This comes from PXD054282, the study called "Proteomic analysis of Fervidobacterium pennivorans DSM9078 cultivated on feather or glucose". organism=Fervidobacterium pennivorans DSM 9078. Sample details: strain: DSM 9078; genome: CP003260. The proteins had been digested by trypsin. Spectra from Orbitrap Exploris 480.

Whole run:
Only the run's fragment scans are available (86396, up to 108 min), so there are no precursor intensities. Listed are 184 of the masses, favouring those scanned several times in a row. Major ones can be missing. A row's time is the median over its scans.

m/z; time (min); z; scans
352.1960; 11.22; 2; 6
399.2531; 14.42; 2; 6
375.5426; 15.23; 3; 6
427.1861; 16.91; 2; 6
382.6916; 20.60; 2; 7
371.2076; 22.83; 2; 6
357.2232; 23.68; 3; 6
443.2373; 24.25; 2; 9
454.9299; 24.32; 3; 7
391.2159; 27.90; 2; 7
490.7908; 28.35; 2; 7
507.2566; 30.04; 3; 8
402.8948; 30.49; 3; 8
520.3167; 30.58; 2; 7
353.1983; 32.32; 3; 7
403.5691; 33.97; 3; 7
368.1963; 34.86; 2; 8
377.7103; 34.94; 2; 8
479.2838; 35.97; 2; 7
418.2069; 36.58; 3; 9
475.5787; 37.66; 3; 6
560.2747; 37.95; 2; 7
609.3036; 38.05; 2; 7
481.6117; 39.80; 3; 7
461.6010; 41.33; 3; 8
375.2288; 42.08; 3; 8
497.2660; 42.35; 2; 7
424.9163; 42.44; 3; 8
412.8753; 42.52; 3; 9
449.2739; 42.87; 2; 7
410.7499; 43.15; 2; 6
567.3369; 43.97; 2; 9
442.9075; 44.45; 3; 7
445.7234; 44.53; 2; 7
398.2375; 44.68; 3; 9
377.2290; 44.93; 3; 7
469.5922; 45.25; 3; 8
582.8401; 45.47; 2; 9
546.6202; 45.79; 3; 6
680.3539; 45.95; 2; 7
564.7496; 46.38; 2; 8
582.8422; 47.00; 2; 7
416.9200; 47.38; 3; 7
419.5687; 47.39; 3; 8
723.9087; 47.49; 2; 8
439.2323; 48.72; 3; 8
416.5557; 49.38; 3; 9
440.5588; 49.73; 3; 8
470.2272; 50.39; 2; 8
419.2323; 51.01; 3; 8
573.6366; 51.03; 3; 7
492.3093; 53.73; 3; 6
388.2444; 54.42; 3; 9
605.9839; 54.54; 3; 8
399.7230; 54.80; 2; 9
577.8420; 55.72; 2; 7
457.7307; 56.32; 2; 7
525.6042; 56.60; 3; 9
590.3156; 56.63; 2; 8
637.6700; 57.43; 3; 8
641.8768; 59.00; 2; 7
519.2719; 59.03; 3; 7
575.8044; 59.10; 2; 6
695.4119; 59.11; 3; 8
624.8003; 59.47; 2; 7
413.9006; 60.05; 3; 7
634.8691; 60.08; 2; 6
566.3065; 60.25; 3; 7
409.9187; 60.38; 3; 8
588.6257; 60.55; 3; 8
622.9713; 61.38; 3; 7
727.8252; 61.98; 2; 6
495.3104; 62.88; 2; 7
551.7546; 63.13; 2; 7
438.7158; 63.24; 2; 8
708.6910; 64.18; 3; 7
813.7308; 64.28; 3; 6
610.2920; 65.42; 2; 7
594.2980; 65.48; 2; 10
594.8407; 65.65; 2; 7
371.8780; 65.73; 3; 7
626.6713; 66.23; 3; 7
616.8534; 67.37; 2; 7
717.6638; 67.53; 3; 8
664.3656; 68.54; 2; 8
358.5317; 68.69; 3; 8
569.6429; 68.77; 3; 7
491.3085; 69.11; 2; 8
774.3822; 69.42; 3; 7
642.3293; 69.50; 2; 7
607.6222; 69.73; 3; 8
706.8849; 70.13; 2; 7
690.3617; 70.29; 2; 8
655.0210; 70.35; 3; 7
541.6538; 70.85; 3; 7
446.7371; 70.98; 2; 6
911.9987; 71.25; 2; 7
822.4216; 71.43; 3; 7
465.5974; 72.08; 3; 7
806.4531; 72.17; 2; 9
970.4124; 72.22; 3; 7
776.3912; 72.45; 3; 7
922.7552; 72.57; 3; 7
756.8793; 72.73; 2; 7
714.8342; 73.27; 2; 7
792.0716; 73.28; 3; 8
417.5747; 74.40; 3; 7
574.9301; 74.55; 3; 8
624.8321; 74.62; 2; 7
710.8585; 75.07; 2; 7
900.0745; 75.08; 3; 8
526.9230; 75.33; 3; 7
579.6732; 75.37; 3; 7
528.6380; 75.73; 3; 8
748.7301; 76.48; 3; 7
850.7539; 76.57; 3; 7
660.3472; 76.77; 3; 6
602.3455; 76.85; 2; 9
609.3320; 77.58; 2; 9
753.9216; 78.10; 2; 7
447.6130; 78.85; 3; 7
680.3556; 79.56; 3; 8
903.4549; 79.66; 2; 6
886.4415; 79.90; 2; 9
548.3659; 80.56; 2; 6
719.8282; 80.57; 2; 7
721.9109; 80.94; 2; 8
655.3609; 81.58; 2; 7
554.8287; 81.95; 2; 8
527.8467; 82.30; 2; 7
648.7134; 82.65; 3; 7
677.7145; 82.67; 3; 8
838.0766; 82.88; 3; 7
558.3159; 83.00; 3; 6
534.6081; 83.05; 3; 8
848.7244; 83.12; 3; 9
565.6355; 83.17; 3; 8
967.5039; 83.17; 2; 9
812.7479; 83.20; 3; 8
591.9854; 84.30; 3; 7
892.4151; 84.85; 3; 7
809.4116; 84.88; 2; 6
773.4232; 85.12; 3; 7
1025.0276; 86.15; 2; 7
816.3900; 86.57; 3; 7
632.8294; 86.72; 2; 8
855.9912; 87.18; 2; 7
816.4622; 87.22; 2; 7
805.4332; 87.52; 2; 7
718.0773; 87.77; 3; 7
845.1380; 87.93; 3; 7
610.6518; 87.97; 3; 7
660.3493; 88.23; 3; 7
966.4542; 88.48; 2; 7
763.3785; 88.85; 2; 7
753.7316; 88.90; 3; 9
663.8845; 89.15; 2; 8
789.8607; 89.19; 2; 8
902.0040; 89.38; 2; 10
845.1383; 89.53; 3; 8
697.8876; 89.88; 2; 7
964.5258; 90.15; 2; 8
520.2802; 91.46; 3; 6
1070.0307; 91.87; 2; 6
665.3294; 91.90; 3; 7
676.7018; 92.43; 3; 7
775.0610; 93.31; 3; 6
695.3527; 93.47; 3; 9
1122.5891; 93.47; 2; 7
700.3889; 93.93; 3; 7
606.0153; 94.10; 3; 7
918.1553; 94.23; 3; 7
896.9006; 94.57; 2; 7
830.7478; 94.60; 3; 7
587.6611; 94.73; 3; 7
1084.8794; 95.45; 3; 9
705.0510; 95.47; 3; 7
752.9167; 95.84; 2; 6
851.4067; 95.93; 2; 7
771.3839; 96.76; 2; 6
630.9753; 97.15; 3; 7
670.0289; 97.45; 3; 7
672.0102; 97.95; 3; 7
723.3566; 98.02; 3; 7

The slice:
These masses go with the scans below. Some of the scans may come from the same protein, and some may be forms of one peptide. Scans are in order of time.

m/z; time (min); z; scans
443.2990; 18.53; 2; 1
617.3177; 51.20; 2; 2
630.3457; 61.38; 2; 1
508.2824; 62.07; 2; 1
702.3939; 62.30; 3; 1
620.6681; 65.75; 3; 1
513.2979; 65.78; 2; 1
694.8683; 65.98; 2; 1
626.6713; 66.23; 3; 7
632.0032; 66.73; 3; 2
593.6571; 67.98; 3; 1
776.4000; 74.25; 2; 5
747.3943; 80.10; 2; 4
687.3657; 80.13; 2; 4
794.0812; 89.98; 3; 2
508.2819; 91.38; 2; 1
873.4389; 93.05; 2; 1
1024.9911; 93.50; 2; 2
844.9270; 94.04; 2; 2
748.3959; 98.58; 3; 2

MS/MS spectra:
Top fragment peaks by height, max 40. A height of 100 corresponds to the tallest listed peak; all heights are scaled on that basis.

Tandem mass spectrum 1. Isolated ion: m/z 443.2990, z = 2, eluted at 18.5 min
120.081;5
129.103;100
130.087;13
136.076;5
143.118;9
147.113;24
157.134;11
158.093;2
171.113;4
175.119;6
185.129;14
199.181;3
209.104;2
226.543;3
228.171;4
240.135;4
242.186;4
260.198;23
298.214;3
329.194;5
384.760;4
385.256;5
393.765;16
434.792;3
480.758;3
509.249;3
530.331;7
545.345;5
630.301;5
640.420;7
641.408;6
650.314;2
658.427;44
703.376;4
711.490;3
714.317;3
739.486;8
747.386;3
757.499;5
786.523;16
Peak labels: {"y1 +K": 147.113, "y4 +RLE": 545.345, "y5 +I": 658.427, "y6 +K": 786.523, "y6 2+": 393.765, "b2 +VK": 228.171, "b6": 739.486, "y1-H2O": 129.103, "y1-NH3": 130.087, "y5-H2O": 640.420, "y6-H2O 2+": 384.760, "a6": 711.490}
Suggested sequence: VKIRLEK
Confidence: 98%
Alternative assignments: none
From: Desulfoferrodoxin ferrous iron-binding domain protein (Ferpe_0521, H9UAW6)

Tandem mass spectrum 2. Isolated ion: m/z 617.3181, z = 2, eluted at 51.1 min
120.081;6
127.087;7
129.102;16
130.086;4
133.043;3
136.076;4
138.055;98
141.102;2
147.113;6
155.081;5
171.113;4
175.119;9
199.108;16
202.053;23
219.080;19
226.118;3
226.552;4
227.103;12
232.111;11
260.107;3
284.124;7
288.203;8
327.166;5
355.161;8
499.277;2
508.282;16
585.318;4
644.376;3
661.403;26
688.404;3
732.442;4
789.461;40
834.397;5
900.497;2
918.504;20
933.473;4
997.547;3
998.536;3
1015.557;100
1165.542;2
Peak labels: {"y1 +R": 175.119, "y2 +L": 288.203, "y5 +PYI": 661.403, "y6 +A": 732.442, "y7 +G": 789.461, "y8 +E": 918.504, "y9 +P": 1015.557, "y9 2+": 508.282, "b2 +AM[Oxidation]": 219.080, "y5-NH3": 644.376, "y8-H2O": 900.497, "y9-H2O": 997.547, "y9-NH3": 998.536, "y9-H2O 2+": 499.277, "b2-CH4SO": 155.081, "precursor-CH4SO 2+": 585.318, "internal PE-CO": 199.108, "internal GAP": 226.118, "internal PE": 227.103, "internal PEG": 284.124, "internal PEGA": 355.161, "immonium Y": 136.076}
Suggested sequence: AM[Oxidation]PEGAPYILR
Confidence: 99%
Alternative assignments: none
From: Desulfoferrodoxin ferrous iron-binding domain protein (Ferpe_0521, H9UAW6)

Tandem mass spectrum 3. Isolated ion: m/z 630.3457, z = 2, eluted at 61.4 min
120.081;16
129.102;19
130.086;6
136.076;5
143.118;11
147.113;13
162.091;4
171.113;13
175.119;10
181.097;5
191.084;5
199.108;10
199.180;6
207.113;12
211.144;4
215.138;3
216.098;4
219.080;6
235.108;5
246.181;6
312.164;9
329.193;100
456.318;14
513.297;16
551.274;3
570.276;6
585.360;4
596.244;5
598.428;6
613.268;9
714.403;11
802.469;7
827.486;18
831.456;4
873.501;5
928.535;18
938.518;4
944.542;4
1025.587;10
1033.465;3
Peak labels: {"y1 +K": 147.113, "y2 +V": 246.181, "y4 +PI": 456.318, "y5 +E": 585.360, "y6 +E": 714.403, "y7 +L": 827.486, "y8 +T": 928.535, "y9 +P": 1025.587, "y9 2+": 513.297, "b2 +FS": 235.108, "y1-H2O": 129.102, "y1-NH3": 130.086, "a2": 207.113, "internal PTLEE": 570.276, "immonium F": 120.081}
Suggested sequence: FSPTLEEPIVK
Confidence: 99%
Alternative assignments: none
From: Desulfoferrodoxin ferrous iron-binding domain protein (Ferpe_0521, H9UAW6)

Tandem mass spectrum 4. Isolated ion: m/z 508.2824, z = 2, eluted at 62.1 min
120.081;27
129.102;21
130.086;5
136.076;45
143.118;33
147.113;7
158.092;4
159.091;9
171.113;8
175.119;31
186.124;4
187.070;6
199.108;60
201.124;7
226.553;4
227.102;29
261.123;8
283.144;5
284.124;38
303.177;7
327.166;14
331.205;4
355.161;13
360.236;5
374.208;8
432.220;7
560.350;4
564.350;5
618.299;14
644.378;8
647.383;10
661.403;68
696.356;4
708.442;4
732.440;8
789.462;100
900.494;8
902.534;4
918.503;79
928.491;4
Against scan 2, the neutral mass is about 218.07 Da lighter. The peaks in common include that scan's y1, y5, y6, y7 and y8.
Peak labels: {"y1 +R": 175.119, "y4 +YIL": 564.350, "y5 +P": 661.403, "y5 2+": 331.205, "y6 +A": 732.440, "y7 +G": 789.462, "y8 +E": 918.503, "b2 +PE": 227.102, "b3 +G": 284.124, "b4 +A": 355.161, "y1-NH3": 158.092, "y5-NH3": 644.378, "y8-H2O": 900.494, "a2": 199.108, "a4": 327.166, "internal EG": 187.070, "internal PY": 261.123, "internal PYI": 374.208, "immonium Y": 136.076}
Suggested sequence: PEGAPYILR
Confidence: 99%
Alternative assignments: none
From: Desulfoferrodoxin ferrous iron-binding domain protein (Ferpe_0521, H9UAW6)

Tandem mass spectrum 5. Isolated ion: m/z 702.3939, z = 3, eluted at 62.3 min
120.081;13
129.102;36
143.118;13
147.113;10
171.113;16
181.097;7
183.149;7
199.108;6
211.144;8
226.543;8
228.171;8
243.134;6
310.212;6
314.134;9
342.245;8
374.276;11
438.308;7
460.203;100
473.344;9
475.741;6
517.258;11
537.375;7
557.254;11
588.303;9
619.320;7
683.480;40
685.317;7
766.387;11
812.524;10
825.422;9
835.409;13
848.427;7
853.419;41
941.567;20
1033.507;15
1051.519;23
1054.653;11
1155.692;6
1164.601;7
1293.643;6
Peak labels: {"y1 +K": 147.113, "y3 +KV": 374.276, "y4 +V": 473.344, "y6 +PI": 683.480, "y6 2+": 342.245, "y7 +E": 812.524, "y8 +E": 941.567, "y9 +L": 1054.653, "y10 +T": 1155.692, "b2 +IG": 171.113, "b5 +RYE": 619.320, "b6 +F": 766.387, "b7 +S": 853.419, "b8 2+ +P": 475.741, "b9 +T": 1051.519, "b10 +L": 1164.601, "b11 +E": 1293.643, "y1-H2O": 129.102, "y2-H2O": 228.171, "b7-H2O": 835.409, "b9-H2O": 1033.507, "b9-H2O 2+": 517.258, "a2": 143.118, "a7": 825.422, "internal PT-H2O": 181.097, "internal PI-CO": 183.149, "internal PT": 199.108, "internal PI": 211.144, "internal LE": 243.134, "internal PIV": 310.212, "internal PIVK": 438.308, "internal PIVKV": 537.375, "immonium F": 120.081}
Suggested sequence: IGRYEFSPTLEEPIVKVK
Confidence: 99%
Alternative assignments: none
From: Desulfoferrodoxin ferrous iron-binding domain protein (Ferpe_0521, H9UAW6)

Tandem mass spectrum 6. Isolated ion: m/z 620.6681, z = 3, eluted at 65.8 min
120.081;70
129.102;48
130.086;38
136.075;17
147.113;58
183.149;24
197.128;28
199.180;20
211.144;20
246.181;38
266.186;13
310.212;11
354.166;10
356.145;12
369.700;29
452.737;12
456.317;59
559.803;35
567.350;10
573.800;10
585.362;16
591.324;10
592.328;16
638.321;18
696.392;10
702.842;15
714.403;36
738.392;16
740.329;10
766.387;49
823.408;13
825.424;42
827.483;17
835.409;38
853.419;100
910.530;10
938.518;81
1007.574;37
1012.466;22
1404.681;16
Compared with scan 5, this peptide measures about 245.18 Da lighter. Shared peaks include scan 5's b6, b7 and y1. Shifted by that mass: scan 5's y10 to 910.530 (y8 here).
Peak labels: {"y1 +K": 147.113, "y2 +V": 246.181, "y4 +PI": 456.317, "y5 +E": 585.362, "y6 +E": 714.403, "y7 +L": 827.483, "y8 +T[Dehydrated]": 910.530, "y9 +P": 1007.574, "b6": 766.387, "b7 +S": 853.419, "b10 2+ +PT[Dehydrated]L": 573.800, "b11 2+ +E": 638.321, "b12 +E": 1404.681, "b12 2+": 702.842, "y1-H2O": 129.102, "y1-NH3": 130.086, "y5-H2O": 567.350, "y6-H2O": 696.392, "b7-H2O": 835.409, "a6": 738.392, "a7": 825.424, "internal PI-CO": 183.149, "internal T[Dehydrated]L": 197.128, "internal PI": 211.144, "internal PIV": 310.212, "internal EEP": 356.145, "immonium F": 120.081, "immonium Y": 136.075}
Suggested sequence: IGRYEFSPT[Dehydrated]LEEPIVK
Confidence: 90%
Alternative assignments: none
From: Desulfoferrodoxin ferrous iron-binding domain protein (Ferpe_0521, H9UAW6)

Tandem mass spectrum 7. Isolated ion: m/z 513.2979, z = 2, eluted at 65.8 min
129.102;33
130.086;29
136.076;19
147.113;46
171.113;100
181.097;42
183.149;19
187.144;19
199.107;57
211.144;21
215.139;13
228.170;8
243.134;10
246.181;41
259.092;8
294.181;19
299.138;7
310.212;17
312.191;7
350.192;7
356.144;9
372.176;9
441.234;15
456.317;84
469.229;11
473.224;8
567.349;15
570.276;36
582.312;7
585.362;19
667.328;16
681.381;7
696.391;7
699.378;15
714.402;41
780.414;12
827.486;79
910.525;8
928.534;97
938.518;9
Relative to scan 3, this peptide measures about 234.10 Da lighter. Shared peaks include scan 3's y1, y2, y4, y5, y6, y7 and y8.
Peak labels: {"y1 +K": 147.113, "y2 +V": 246.181, "y4 +PI": 456.317, "y5 +E": 585.362, "y6 +E": 714.402, "y7 +L": 827.486, "y8 +T": 928.534, "b2 +PT": 199.107, "b3 +L": 312.191, "b4 +E": 441.234, "b5 +E": 570.276, "b6 +P": 667.328, "b7 +I": 780.414, "y1-H2O": 129.102, "y1-NH3": 130.086, "y2-H2O": 228.170, "y5-H2O": 567.349, "y6-H2O": 696.391, "y8-H2O": 910.525, "b2-H2O": 181.097, "b3-H2O": 294.181, "a2": 171.113, "internal PI-CO": 183.149, "internal TL-CO": 187.144, "internal PI": 211.144, "internal TL": 215.139, "internal LE": 243.134, "internal EE": 259.092, "internal PIV": 310.212, "internal EEP": 356.144, "internal LEE": 372.176, "internal LEEP": 469.229, "internal TLEE": 473.224}
Suggested sequence: PTLEEPIVK
Confidence: 99%
Alternative assignments: none
From: Desulfoferrodoxin ferrous iron-binding domain protein (Ferpe_0521, H9UAW6)

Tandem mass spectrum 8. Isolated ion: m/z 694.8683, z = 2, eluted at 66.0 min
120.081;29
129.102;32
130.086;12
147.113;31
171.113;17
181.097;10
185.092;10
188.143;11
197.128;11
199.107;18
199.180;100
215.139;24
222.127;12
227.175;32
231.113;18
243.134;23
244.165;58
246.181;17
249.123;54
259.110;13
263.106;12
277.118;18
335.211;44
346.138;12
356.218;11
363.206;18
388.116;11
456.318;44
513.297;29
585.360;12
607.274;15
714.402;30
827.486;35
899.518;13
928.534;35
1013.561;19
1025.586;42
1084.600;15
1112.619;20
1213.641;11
Compared with scan 3, this peptide measures about 129.05 Da heavier. The peaks in common include scan 3's y2, y4, y5, y6, y7, y8, y9 and y9 2+.
Peak labels: {"y1 +K": 147.113, "y2 +V": 246.181, "y4 +PI": 456.318, "y5 +E": 585.360, "y6 +E": 714.402, "y7 +L": 827.486, "y8 +T": 928.534, "y9 +P": 1025.586, "y9 2+": 513.297, "y10 +S": 1112.619, "b2 +EF": 277.118, "y1-H2O": 129.102, "y1-NH3": 130.086, "b2-H2O": 259.110, "b3-H2O": 346.138, "a2": 249.123, "internal PT-CO": 171.113, "internal PT-H2O": 181.097, "internal SP": 185.092, "internal TL-H2O": 197.128, "internal PT": 199.107, "internal TL": 215.139, "internal LE": 243.134, "immonium F": 120.081}
Suggested sequence: EFSPTLEEPIVK
Confidence: 99%
Alternative assignments: none
From: Desulfoferrodoxin ferrous iron-binding domain protein (Ferpe_0521, H9UAW6)

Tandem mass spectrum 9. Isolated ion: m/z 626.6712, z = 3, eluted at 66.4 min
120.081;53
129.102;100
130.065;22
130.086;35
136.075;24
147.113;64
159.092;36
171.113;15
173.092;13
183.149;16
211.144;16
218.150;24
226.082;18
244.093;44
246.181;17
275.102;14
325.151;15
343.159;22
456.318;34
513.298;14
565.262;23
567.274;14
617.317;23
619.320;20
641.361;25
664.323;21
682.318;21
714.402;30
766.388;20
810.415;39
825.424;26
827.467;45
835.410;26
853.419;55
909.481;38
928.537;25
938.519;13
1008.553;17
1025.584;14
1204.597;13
Against scan 6, this peptide measures about 18.01 Da heavier. Recurring here: that scan's b6, b7, y1, y2, y4 and y6. Moved by the same mass: that scan's y8 to 928.537, y9 to 1025.584.
Peak labels: {"y1 +K": 147.113, "y2 +V": 246.181, "y4 +PI": 456.318, "y6 +EE": 714.402, "y8 +TL": 928.537, "y9 +P": 1025.584, "y9 2+": 513.298, "b2 +IG": 171.113, "b5 +RYE": 619.320, "b6 +F": 766.388, "b7 +S": 853.419, "y1-H2O": 129.102, "y1-NH3": 130.086, "y9-NH3": 1008.553, "b7-H2O": 835.410, "a7": 825.424, "internal PI-CO": 183.149, "internal PI": 211.144, "immonium F": 120.081, "immonium Y": 136.075}
Suggested sequence: IGRYEFSPTLEEPIVK
Confidence: 99%
Alternative assignments: none
From: Desulfoferrodoxin ferrous iron-binding domain protein (Ferpe_0521, H9UAW6)

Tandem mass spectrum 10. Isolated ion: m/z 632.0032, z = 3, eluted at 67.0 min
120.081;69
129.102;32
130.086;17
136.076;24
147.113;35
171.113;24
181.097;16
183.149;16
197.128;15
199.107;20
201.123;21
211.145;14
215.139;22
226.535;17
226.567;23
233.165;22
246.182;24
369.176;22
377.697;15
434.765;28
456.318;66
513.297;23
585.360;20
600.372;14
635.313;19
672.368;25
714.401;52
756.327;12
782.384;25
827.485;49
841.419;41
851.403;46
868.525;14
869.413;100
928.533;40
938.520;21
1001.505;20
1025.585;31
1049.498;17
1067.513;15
Peak labels: none made
Suggested sequence: no reliable match

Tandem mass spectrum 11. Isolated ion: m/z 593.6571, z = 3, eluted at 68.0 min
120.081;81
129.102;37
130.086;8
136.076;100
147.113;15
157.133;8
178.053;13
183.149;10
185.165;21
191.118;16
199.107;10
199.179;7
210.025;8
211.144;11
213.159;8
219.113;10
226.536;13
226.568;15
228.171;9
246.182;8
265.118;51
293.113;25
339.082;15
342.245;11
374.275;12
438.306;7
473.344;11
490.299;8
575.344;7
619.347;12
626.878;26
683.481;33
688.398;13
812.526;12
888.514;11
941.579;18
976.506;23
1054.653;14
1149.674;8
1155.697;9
Relative to scan 5, this peptide measures about 326.21 Da lighter. Shared peaks include scan 5's y1, y3, y4, y6, y6 2+, y7, y9 and y10. Shifted by that mass: that scan's b5 to 293.113 (b2 here).
Peak labels: {"y1 +K": 147.113, "y2 +V": 246.182, "y3 +K": 374.275, "y4 +V": 473.344, "y6 +PI": 683.481, "y6 2+": 342.245, "y7 +E": 812.526, "y9 +LE": 1054.653, "y10 +T": 1155.697, "y11 2+ +P": 626.878, "b2 +YE": 293.113, "y1-H2O": 129.102, "y1-NH3": 130.086, "y2-H2O": 228.171, "a2": 265.118, "internal PI-CO": 183.149, "internal IV-CO": 185.165, "internal PT": 199.107, "internal PI": 211.144, "internal IV": 213.159, "internal PIVK": 438.306, "immonium F": 120.081, "immonium Y": 136.076}
Suggested sequence: YEFSPTLEEPIVKVK
Confidence: 99%
Alternative assignments: none
From: Desulfoferrodoxin ferrous iron-binding domain protein (Ferpe_0521, H9UAW6)

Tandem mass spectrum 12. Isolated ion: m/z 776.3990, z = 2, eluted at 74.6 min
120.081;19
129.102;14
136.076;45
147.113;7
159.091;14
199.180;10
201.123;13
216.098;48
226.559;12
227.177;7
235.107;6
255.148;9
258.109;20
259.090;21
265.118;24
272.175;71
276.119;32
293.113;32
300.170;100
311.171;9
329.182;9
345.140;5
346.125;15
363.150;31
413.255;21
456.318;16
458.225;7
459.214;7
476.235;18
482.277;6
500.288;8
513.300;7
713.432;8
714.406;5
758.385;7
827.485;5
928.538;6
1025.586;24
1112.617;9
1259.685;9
Compared with scan 8, the neutral mass is about 163.06 Da heavier. Recurring here: scan 8's y1, y4, y6, y7, y8, y9, y9 2+ and y10.
Peak labels: {"y1 +K": 147.113, "y4 +PIV": 456.318, "y6 +EE": 714.406, "y7 +L": 827.485, "y8 +T": 928.538, "y9 +P": 1025.586, "y9 2+": 513.300, "y10 +S": 1112.617, "y11 +F": 1259.685, "b2 +YE": 293.113, "y1-H2O": 129.102, "a2": 265.118, "immonium F": 120.081, "immonium Y": 136.076}
Suggested sequence: YEFSPTLEEPIVK
Confidence: 99%
Alternative assignments: none
From: Desulfoferrodoxin ferrous iron-binding domain protein (Ferpe_0521, H9UAW6)

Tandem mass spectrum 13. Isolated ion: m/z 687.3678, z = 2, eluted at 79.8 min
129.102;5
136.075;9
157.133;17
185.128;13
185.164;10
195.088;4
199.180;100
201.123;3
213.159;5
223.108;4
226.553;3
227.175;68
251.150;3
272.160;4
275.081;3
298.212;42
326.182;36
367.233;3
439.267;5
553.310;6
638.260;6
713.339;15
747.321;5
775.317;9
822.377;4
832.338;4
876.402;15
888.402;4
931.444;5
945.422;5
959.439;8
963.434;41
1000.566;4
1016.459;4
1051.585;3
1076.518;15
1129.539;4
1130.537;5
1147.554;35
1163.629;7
Peak labels: {"y3 +HGL": 326.182, "y4 +L": 439.267, "y5 +N": 553.310, "y6 +C[Carbamidomethyl]": 713.339, "y7 +Y": 876.402, "y8 +S": 963.434, "y9 +L": 1076.518, "y10 +A": 1147.554, "b2 +LI": 227.175, "b3 +A": 298.212, "y8-H2O": 945.422, "y10-H2O": 1129.539, "y10-NH3": 1130.537, "a2": 199.180, "internal IA-CO": 157.133, "internal IA": 185.128, "internal HG": 195.088, "internal LS": 201.123, "internal LH": 251.150, "internal ALS": 272.160, "internal C[Carbamidomethyl]N": 275.081, "immonium Y": 136.075}
Suggested sequence: LIALSYC[Carbamidomethyl]NLHGL
Confidence: 99%
Alternative assignments: none
From: Desulfoferrodoxin ferrous iron-binding domain protein (Ferpe_0521, H9UAW6)

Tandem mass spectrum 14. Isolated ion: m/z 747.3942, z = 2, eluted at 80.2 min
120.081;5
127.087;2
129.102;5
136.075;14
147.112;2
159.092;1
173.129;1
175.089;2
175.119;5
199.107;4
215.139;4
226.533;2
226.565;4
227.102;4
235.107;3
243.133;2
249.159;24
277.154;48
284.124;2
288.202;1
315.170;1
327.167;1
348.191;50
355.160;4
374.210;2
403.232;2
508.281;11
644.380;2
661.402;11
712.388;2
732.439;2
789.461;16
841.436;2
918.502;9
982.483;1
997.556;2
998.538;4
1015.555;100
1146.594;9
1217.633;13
Compared with scan 4, this peptide measures about 478.22 Da heavier. Recurring here: that scan's y1, y5, y6, y7 and y8.
Peak labels: {"y1 +R": 175.119, "y2 +L": 288.202, "y5 +PYI": 661.402, "y6 +A": 732.439, "y7 +G": 789.461, "y8 +E": 918.502, "y9 +P": 1015.555, "y9 2+": 508.281, "y10 +M": 1146.594, "y11 +A": 1217.633, "b2 +LY": 277.154, "b3 +A": 348.191, "y5-NH3": 644.380, "a2": 249.159, "internal PE-CO": 199.107, "internal PE": 227.102, "internal YA": 235.107, "internal PEG": 284.124, "internal PEGA": 355.160, "immonium Y": 136.075}
Suggested sequence: LYAMPEGAPYILR
Confidence: 99%
Alternative assignments: none
From: Desulfoferrodoxin ferrous iron-binding domain protein (Ferpe_0521, H9UAW6)

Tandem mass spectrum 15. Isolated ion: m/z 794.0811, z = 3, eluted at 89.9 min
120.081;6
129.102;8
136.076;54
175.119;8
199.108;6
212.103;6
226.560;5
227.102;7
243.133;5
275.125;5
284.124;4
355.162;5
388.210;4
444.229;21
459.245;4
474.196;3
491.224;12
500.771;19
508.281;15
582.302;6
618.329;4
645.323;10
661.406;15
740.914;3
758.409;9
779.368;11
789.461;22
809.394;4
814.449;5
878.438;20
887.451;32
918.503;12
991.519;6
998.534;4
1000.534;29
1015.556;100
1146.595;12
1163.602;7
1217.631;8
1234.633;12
Compared with scan 14, the neutral mass is about 886.45 Da heavier. The peaks in common include scan 14's y1, y5, y7, y8, y9, y9 2+, y10 and y11. Moved by the same mass: that scan's b2 to 1163.602 (b9 here), b3 to 1234.633 (b10 here).
Peak labels: {"y1 +R": 175.119, "y5": 661.406, "y7 +GA": 789.461, "y8 +E": 918.503, "y9 +P": 1015.556, "y9 2+": 508.281, "y10 +M": 1146.595, "y11 +A": 1217.631, "b2 +HH": 275.125, "b3 +I": 388.210, "b4 +A": 459.245, "b5 +W": 645.323, "b6 +I": 758.409, "b7 +E": 887.451, "b7 2+": 444.229, "b8 +L": 1000.534, "b8 2+": 500.771, "b9 +Y": 1163.602, "b9 2+": 582.302, "b10 +A": 1234.633, "y9-NH3": 998.534, "internal PE-CO": 199.108, "internal PE": 227.102, "internal IE": 243.133, "internal PEG": 284.124, "internal PEGA": 355.162, "immonium Y": 136.076}
Suggested sequence: HHIAWIELYAMPEGAPYILR
Confidence: 99%
Alternative assignments: none
From: Desulfoferrodoxin ferrous iron-binding domain protein (Ferpe_0521, H9UAW6)

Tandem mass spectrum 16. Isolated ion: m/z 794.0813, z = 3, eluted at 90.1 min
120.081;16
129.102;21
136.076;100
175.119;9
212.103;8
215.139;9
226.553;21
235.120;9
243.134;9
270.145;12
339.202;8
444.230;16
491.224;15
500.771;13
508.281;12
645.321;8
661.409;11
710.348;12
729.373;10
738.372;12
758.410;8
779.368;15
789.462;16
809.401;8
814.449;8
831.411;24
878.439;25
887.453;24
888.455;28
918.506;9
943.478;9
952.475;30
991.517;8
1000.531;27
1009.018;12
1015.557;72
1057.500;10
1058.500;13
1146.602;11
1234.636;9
The same precursor as scan 15 and at about the same time. The peaks in common include that scan's b10, y1, y5, y7, y8, y9, y9 2+ and y10.
Peak labels: {"y1 +R": 175.119, "y5": 661.409, "y7 +GA": 789.462, "y8 +E": 918.506, "y9 +P": 1015.557, "y9 2+": 508.281, "y10 +M": 1146.602, "b5": 645.321, "b6 +I": 758.410, "b7 +E": 887.453, "b7 2+": 444.230, "b8 +L": 1000.531, "b8 2+": 500.771, "b10 +YA": 1234.636, "internal IE-CO": 215.139, "internal IE": 243.134, "immonium Y": 136.076}
Suggested sequence: HHIAWIELYAMPEGAPYILR
Confidence: 99%
Alternative assignments: none
From: Desulfoferrodoxin ferrous iron-binding domain protein (Ferpe_0521, H9UAW6)

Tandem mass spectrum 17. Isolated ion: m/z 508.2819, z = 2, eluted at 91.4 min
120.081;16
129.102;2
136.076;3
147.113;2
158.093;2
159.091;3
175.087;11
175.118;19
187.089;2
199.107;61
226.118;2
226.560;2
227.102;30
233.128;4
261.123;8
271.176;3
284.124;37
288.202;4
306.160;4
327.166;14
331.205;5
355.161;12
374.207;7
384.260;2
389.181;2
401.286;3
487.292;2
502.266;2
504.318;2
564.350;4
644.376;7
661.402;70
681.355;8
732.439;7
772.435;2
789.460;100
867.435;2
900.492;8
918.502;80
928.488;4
Same precursor as scan 4, but 29 min later. Shared peaks include scan 4's b4, y1, y4, y5, y5 2+, y6, y7 and y8.
Peak labels: {"y1 +R": 175.118, "y2 +L": 288.202, "y3 +I": 401.286, "y4 +Y": 564.350, "y5 +P": 661.402, "y5 2+": 331.205, "y6 +A": 732.439, "y7 +G": 789.460, "y8 +E": 918.502, "b2 +PE": 227.102, "b3 +G": 284.124, "b4 +A": 355.161, "y1-NH3": 158.093, "y2-NH3": 271.176, "y3-NH3": 384.260, "y5-NH3": 644.376, "y7-NH3": 772.435, "y8-H2O": 900.492, "a2": 199.107, "a4": 327.166, "internal GAP": 226.118, "internal PY-CO": 233.128, "internal PY": 261.123, "internal PYI": 374.207, "internal GAPY": 389.181, "internal PYIL": 487.292, "immonium Y": 136.076}
Suggested sequence: PEGAPYILR
Confidence: 99%
Alternative assignments: none
From: Desulfoferrodoxin ferrous iron-binding domain protein (Ferpe_0521, H9UAW6)

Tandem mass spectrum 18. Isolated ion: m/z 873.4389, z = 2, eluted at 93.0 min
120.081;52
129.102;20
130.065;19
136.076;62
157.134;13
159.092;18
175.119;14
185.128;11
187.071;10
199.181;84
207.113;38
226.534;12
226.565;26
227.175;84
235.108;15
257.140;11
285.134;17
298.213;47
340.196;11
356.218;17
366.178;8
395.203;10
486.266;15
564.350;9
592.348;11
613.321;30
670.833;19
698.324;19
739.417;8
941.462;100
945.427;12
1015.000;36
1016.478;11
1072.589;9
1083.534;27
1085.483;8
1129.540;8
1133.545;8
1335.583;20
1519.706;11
Relative to scan 13, the neutral mass is about 372.14 Da heavier. Shared peaks include scan 13's b2 and b3. Moved by the same mass: that scan's y3 to 698.324 (y6 here), y6 to 1085.483 (y9 here), y8 to 1335.583 (y11 here), y10 to 1519.706 (y13 here).
Peak labels: {"y6": 698.324, "y9 +C[Carbamidomethyl]NL": 1085.483, "y11 +SY": 1335.583, "y13 +AL": 1519.706, "b2 +LI": 227.175, "b3 +A": 298.213, "y2-H2O": 187.071, "a2": 199.181, "immonium Y": 136.076, "immonium W": 159.092}
Suggested sequence: LIALSYC[Carbamidomethyl]NLHGLWEG
Confidence: 75%
Alternative assignments: none
From: Desulfoferrodoxin ferrous iron-binding domain protein (Ferpe_0521, H9UAW6), if the peptide is right

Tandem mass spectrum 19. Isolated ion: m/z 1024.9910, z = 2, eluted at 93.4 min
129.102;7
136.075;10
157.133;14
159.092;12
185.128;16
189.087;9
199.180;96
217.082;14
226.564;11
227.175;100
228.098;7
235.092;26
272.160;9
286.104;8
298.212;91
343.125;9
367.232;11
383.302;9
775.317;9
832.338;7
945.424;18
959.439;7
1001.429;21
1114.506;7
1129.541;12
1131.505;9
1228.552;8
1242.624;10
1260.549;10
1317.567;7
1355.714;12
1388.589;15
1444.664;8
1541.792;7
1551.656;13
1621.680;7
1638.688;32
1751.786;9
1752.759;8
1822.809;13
Compared with scan 13, this peptide measures about 675.25 Da heavier. The peaks in common include that scan's b2 and b3. Moved by the same mass: scan 13's y3 to 1001.429 (y9 here), y4 to 1114.506 (y10 here), y5 to 1228.552 (y11 here), y6 to 1388.589 (y12 here), y7 to 1551.656 (y13 here).
Peak labels: {"y2 +TD": 235.092, "y9": 1001.429, "y10 +L": 1114.506, "y11 +N": 1228.552, "y12 +C[Carbamidomethyl]": 1388.589, "y13 +Y": 1551.656, "y14 +S": 1638.688, "y15 +L": 1751.786, "y16 +A": 1822.809, "b2 +LI": 227.175, "b3 +A": 298.212, "b11": 1242.624, "b12 +L": 1355.714, "b13 +W": 1541.792, "y2-H2O": 217.082, "y14-NH3": 1621.680, "y17-H2O 2+": 959.439, "a2": 199.180, "internal IA-CO": 157.133, "internal IA": 185.128, "internal ST": 189.087, "internal ALS": 272.160, "immonium Y": 136.075, "immonium W": 159.092}
Suggested sequence: LIALSYC[Carbamidomethyl]NLHGLWEGSTD
Confidence: 99%
Alternative assignments: none
From: Desulfoferrodoxin ferrous iron-binding domain protein (Ferpe_0521, H9UAW6)

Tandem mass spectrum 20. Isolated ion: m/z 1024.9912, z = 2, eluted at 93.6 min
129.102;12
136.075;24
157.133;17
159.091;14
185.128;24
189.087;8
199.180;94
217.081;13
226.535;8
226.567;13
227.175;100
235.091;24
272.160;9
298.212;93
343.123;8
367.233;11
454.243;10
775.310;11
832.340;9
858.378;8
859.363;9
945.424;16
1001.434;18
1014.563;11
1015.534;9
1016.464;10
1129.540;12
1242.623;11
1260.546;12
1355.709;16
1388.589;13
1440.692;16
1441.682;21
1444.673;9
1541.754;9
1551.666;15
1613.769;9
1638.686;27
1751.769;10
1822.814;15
The same precursor as scan 19 and at about the same time. Shared peaks include that scan's b12, y2, y9, y12, y13, y14, y15 and y16.
Peak labels: {"y2 +TD": 235.091, "y9": 1001.434, "y12 +C[Carbamidomethyl]NL": 1388.589, "y13 +Y": 1551.666, "y14 +S": 1638.686, "y15 +L": 1751.769, "y16 +A": 1822.814, "b2 +LI": 227.175, "b3 +A": 298.212, "b11": 1242.623, "b12 +L": 1355.709, "y2-H2O": 217.081, "a2": 199.180, "precursor-NH3 2+": 1016.464, "internal IA-CO": 157.133, "internal IA": 185.128, "internal ST": 189.087, "internal ALS": 272.160, "immonium Y": 136.075, "immonium W": 159.091}
Suggested sequence: LIALSYC[Carbamidomethyl]NLHGLWEGSTD
Confidence: 99%
Alternative assignments: none
From: Desulfoferrodoxin ferrous iron-binding domain protein (Ferpe_0521, H9UAW6)

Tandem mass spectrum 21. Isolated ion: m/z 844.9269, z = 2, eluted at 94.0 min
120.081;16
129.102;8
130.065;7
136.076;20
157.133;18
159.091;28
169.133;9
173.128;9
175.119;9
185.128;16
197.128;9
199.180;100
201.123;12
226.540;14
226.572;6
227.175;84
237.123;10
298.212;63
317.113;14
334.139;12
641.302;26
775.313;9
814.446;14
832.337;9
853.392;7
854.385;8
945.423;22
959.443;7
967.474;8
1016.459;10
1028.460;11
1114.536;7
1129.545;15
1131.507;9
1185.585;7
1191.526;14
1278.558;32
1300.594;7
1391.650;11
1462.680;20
Against scan 13, this peptide measures about 315.12 Da heavier. Recurring here: that scan's b2 and b3. Shifted by that mass: that scan's y3 to 641.302 (y5 here), y6 to 1028.460 (y8 here), y7 to 1191.526 (y9 here), y8 to 1278.558 (y10 here), y9 to 1391.650 (y11 here).
Peak labels: {"y2 +WE": 334.139, "y5 +HGL": 641.302, "y8 +C[Carbamidomethyl]NL": 1028.460, "y9 +Y": 1191.526, "y10 +S": 1278.558, "y11 +L": 1391.650, "y12 +A": 1462.680, "b2 +LI": 227.175, "b3 +A": 298.212, "a2": 199.180, "internal IA-CO": 157.133, "internal LS-CO": 173.128, "internal IA": 185.128, "internal LS": 201.123, "immonium Y": 136.076, "immonium W": 159.091}
Suggested sequence: LIALSYC[Carbamidomethyl]NLHGLWE
Confidence: 99%
Alternative assignments: none
From: Desulfoferrodoxin ferrous iron-binding domain protein (Ferpe_0521, H9UAW6)

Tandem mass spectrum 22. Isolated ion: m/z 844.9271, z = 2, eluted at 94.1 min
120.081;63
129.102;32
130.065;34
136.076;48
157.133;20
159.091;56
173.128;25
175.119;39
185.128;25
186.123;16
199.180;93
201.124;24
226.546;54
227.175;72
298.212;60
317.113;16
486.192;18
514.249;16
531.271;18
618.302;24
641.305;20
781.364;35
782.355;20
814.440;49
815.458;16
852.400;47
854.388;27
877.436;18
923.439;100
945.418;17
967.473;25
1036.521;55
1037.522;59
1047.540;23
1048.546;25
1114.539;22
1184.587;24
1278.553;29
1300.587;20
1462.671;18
The same precursor as scan 21 and at about the same time. Shared peaks include that scan's b2, b3, y5, y10 and y12.
Peak labels: {"y5": 641.305, "y10": 1278.553, "y12 +AL": 1462.671, "b2 +LI": 227.175, "b3 +A": 298.212, "b9": 1048.546, "a2": 199.180, "immonium Y": 136.076, "immonium W": 159.091}
Suggested sequence: LIALSYC[Carbamidomethyl]NLHGLWE
Confidence: 60%
Alternative assignments: none
From: Desulfoferrodoxin ferrous iron-binding domain protein (Ferpe_0521, H9UAW6), if the peptide is right

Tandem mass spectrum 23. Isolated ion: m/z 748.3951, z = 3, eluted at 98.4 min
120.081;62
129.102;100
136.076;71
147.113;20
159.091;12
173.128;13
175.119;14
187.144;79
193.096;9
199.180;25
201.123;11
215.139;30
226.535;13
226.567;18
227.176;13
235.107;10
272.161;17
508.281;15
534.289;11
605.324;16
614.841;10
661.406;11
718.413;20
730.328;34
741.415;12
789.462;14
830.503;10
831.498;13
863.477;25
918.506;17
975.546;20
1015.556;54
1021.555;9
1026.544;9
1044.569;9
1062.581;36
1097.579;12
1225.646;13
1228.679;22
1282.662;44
Against scan 15, the neutral mass is about 137.06 Da lighter. Shared peaks include scan 15's y1, y5, y7, y8, y9 and y9 2+. Moved by the same mass: scan 15's b8 to 863.477 (b7 here), b9 to 1026.544 (b8 here), b10 to 1097.579 (b9 here).
Peak labels: {"y1 +R": 175.119, "y5": 661.406, "y7 +GA": 789.462, "y8 +E": 918.506, "y9 +P": 1015.556, "y9 2+": 508.281, "b7": 863.477, "b8 +Y": 1026.544, "b9 +A": 1097.579, "immonium Y": 136.076, "immonium W": 159.091}
Suggested sequence: HIAWIELYAMPEGAPYILR
Confidence: 90%
Alternative assignments: none
From: Desulfoferrodoxin ferrous iron-binding domain protein (Ferpe_0521, H9UAW6)

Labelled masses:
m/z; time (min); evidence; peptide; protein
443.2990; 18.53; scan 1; VKIRLEK; Desulfoferrodoxin ferrous iron-binding domain protein (H9UAW6)
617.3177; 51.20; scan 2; AM[Oxidation]PEGAPYILR; Desulfoferrodoxin ferrous iron-binding domain protein (H9UAW6)
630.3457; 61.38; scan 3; FSPTLEEPIVK; Desulfoferrodoxin ferrous iron-binding domain protein (H9UAW6)
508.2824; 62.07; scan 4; PEGAPYILR; Desulfoferrodoxin ferrous iron-binding domain protein (H9UAW6)
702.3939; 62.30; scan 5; IGRYEFSPTLEEPIVKVK; Desulfoferrodoxin ferrous iron-binding domain protein (H9UAW6)
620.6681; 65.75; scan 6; IGRYEFSPT[Dehydrated]LEEPIVK; Desulfoferrodoxin ferrous iron-binding domain protein (H9UAW6)
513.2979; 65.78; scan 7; PTLEEPIVK; Desulfoferrodoxin ferrous iron-binding domain protein (H9UAW6)
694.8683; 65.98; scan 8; EFSPTLEEPIVK; Desulfoferrodoxin ferrous iron-binding domain protein (H9UAW6)
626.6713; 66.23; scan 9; IGRYEFSPTLEEPIVK; Desulfoferrodoxin ferrous iron-binding domain protein (H9UAW6)
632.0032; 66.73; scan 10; unassigned; -
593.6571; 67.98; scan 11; YEFSPTLEEPIVKVK; Desulfoferrodoxin ferrous iron-binding domain protein (H9UAW6)
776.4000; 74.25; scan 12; YEFSPTLEEPIVK; Desulfoferrodoxin ferrous iron-binding domain protein (H9UAW6)
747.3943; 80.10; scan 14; LYAMPEGAPYILR; Desulfoferrodoxin ferrous iron-binding domain protein (H9UAW6)
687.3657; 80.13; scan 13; LIALSYC[Carbamidomethyl]NLHGL; Desulfoferrodoxin ferrous iron-binding domain protein (H9UAW6)
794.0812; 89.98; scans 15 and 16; HHIAWIELYAMPEGAPYILR; Desulfoferrodoxin ferrous iron-binding domain protein (H9UAW6)
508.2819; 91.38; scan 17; PEGAPYILR; Desulfoferrodoxin ferrous iron-binding domain protein (H9UAW6)
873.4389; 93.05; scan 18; LIALSYC[Carbamidomethyl]NLHGLWEG (uncertain); Desulfoferrodoxin ferrous iron-binding domain protein (H9UAW6), if the peptide is right
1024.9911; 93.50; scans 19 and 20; LIALSYC[Carbamidomethyl]NLHGLWEGSTD; Desulfoferrodoxin ferrous iron-binding domain protein (H9UAW6)
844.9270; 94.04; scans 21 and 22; LIALSYC[Carbamidomethyl]NLHGLWE; Desulfoferrodoxin ferrous iron-binding domain protein (H9UAW6)
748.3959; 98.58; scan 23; HIAWIELYAMPEGAPYILR; Desulfoferrodoxin ferrous iron-binding domain protein (H9UAW6)

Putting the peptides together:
- Scans 1, 2, 3, 4, 5, 6, 7, 8, 9, 11, 12, 13, 14, 15, 16, 17, 19, 20, 21 and 23: 16 peptides of Desulfoferrodoxin ferrous iron-binding domain protein (Ferpe_0521, H9UAW6). These scans cover residues 50-92 and 96-113 of its 118 residues. Scans 18 and 22 may belong here too.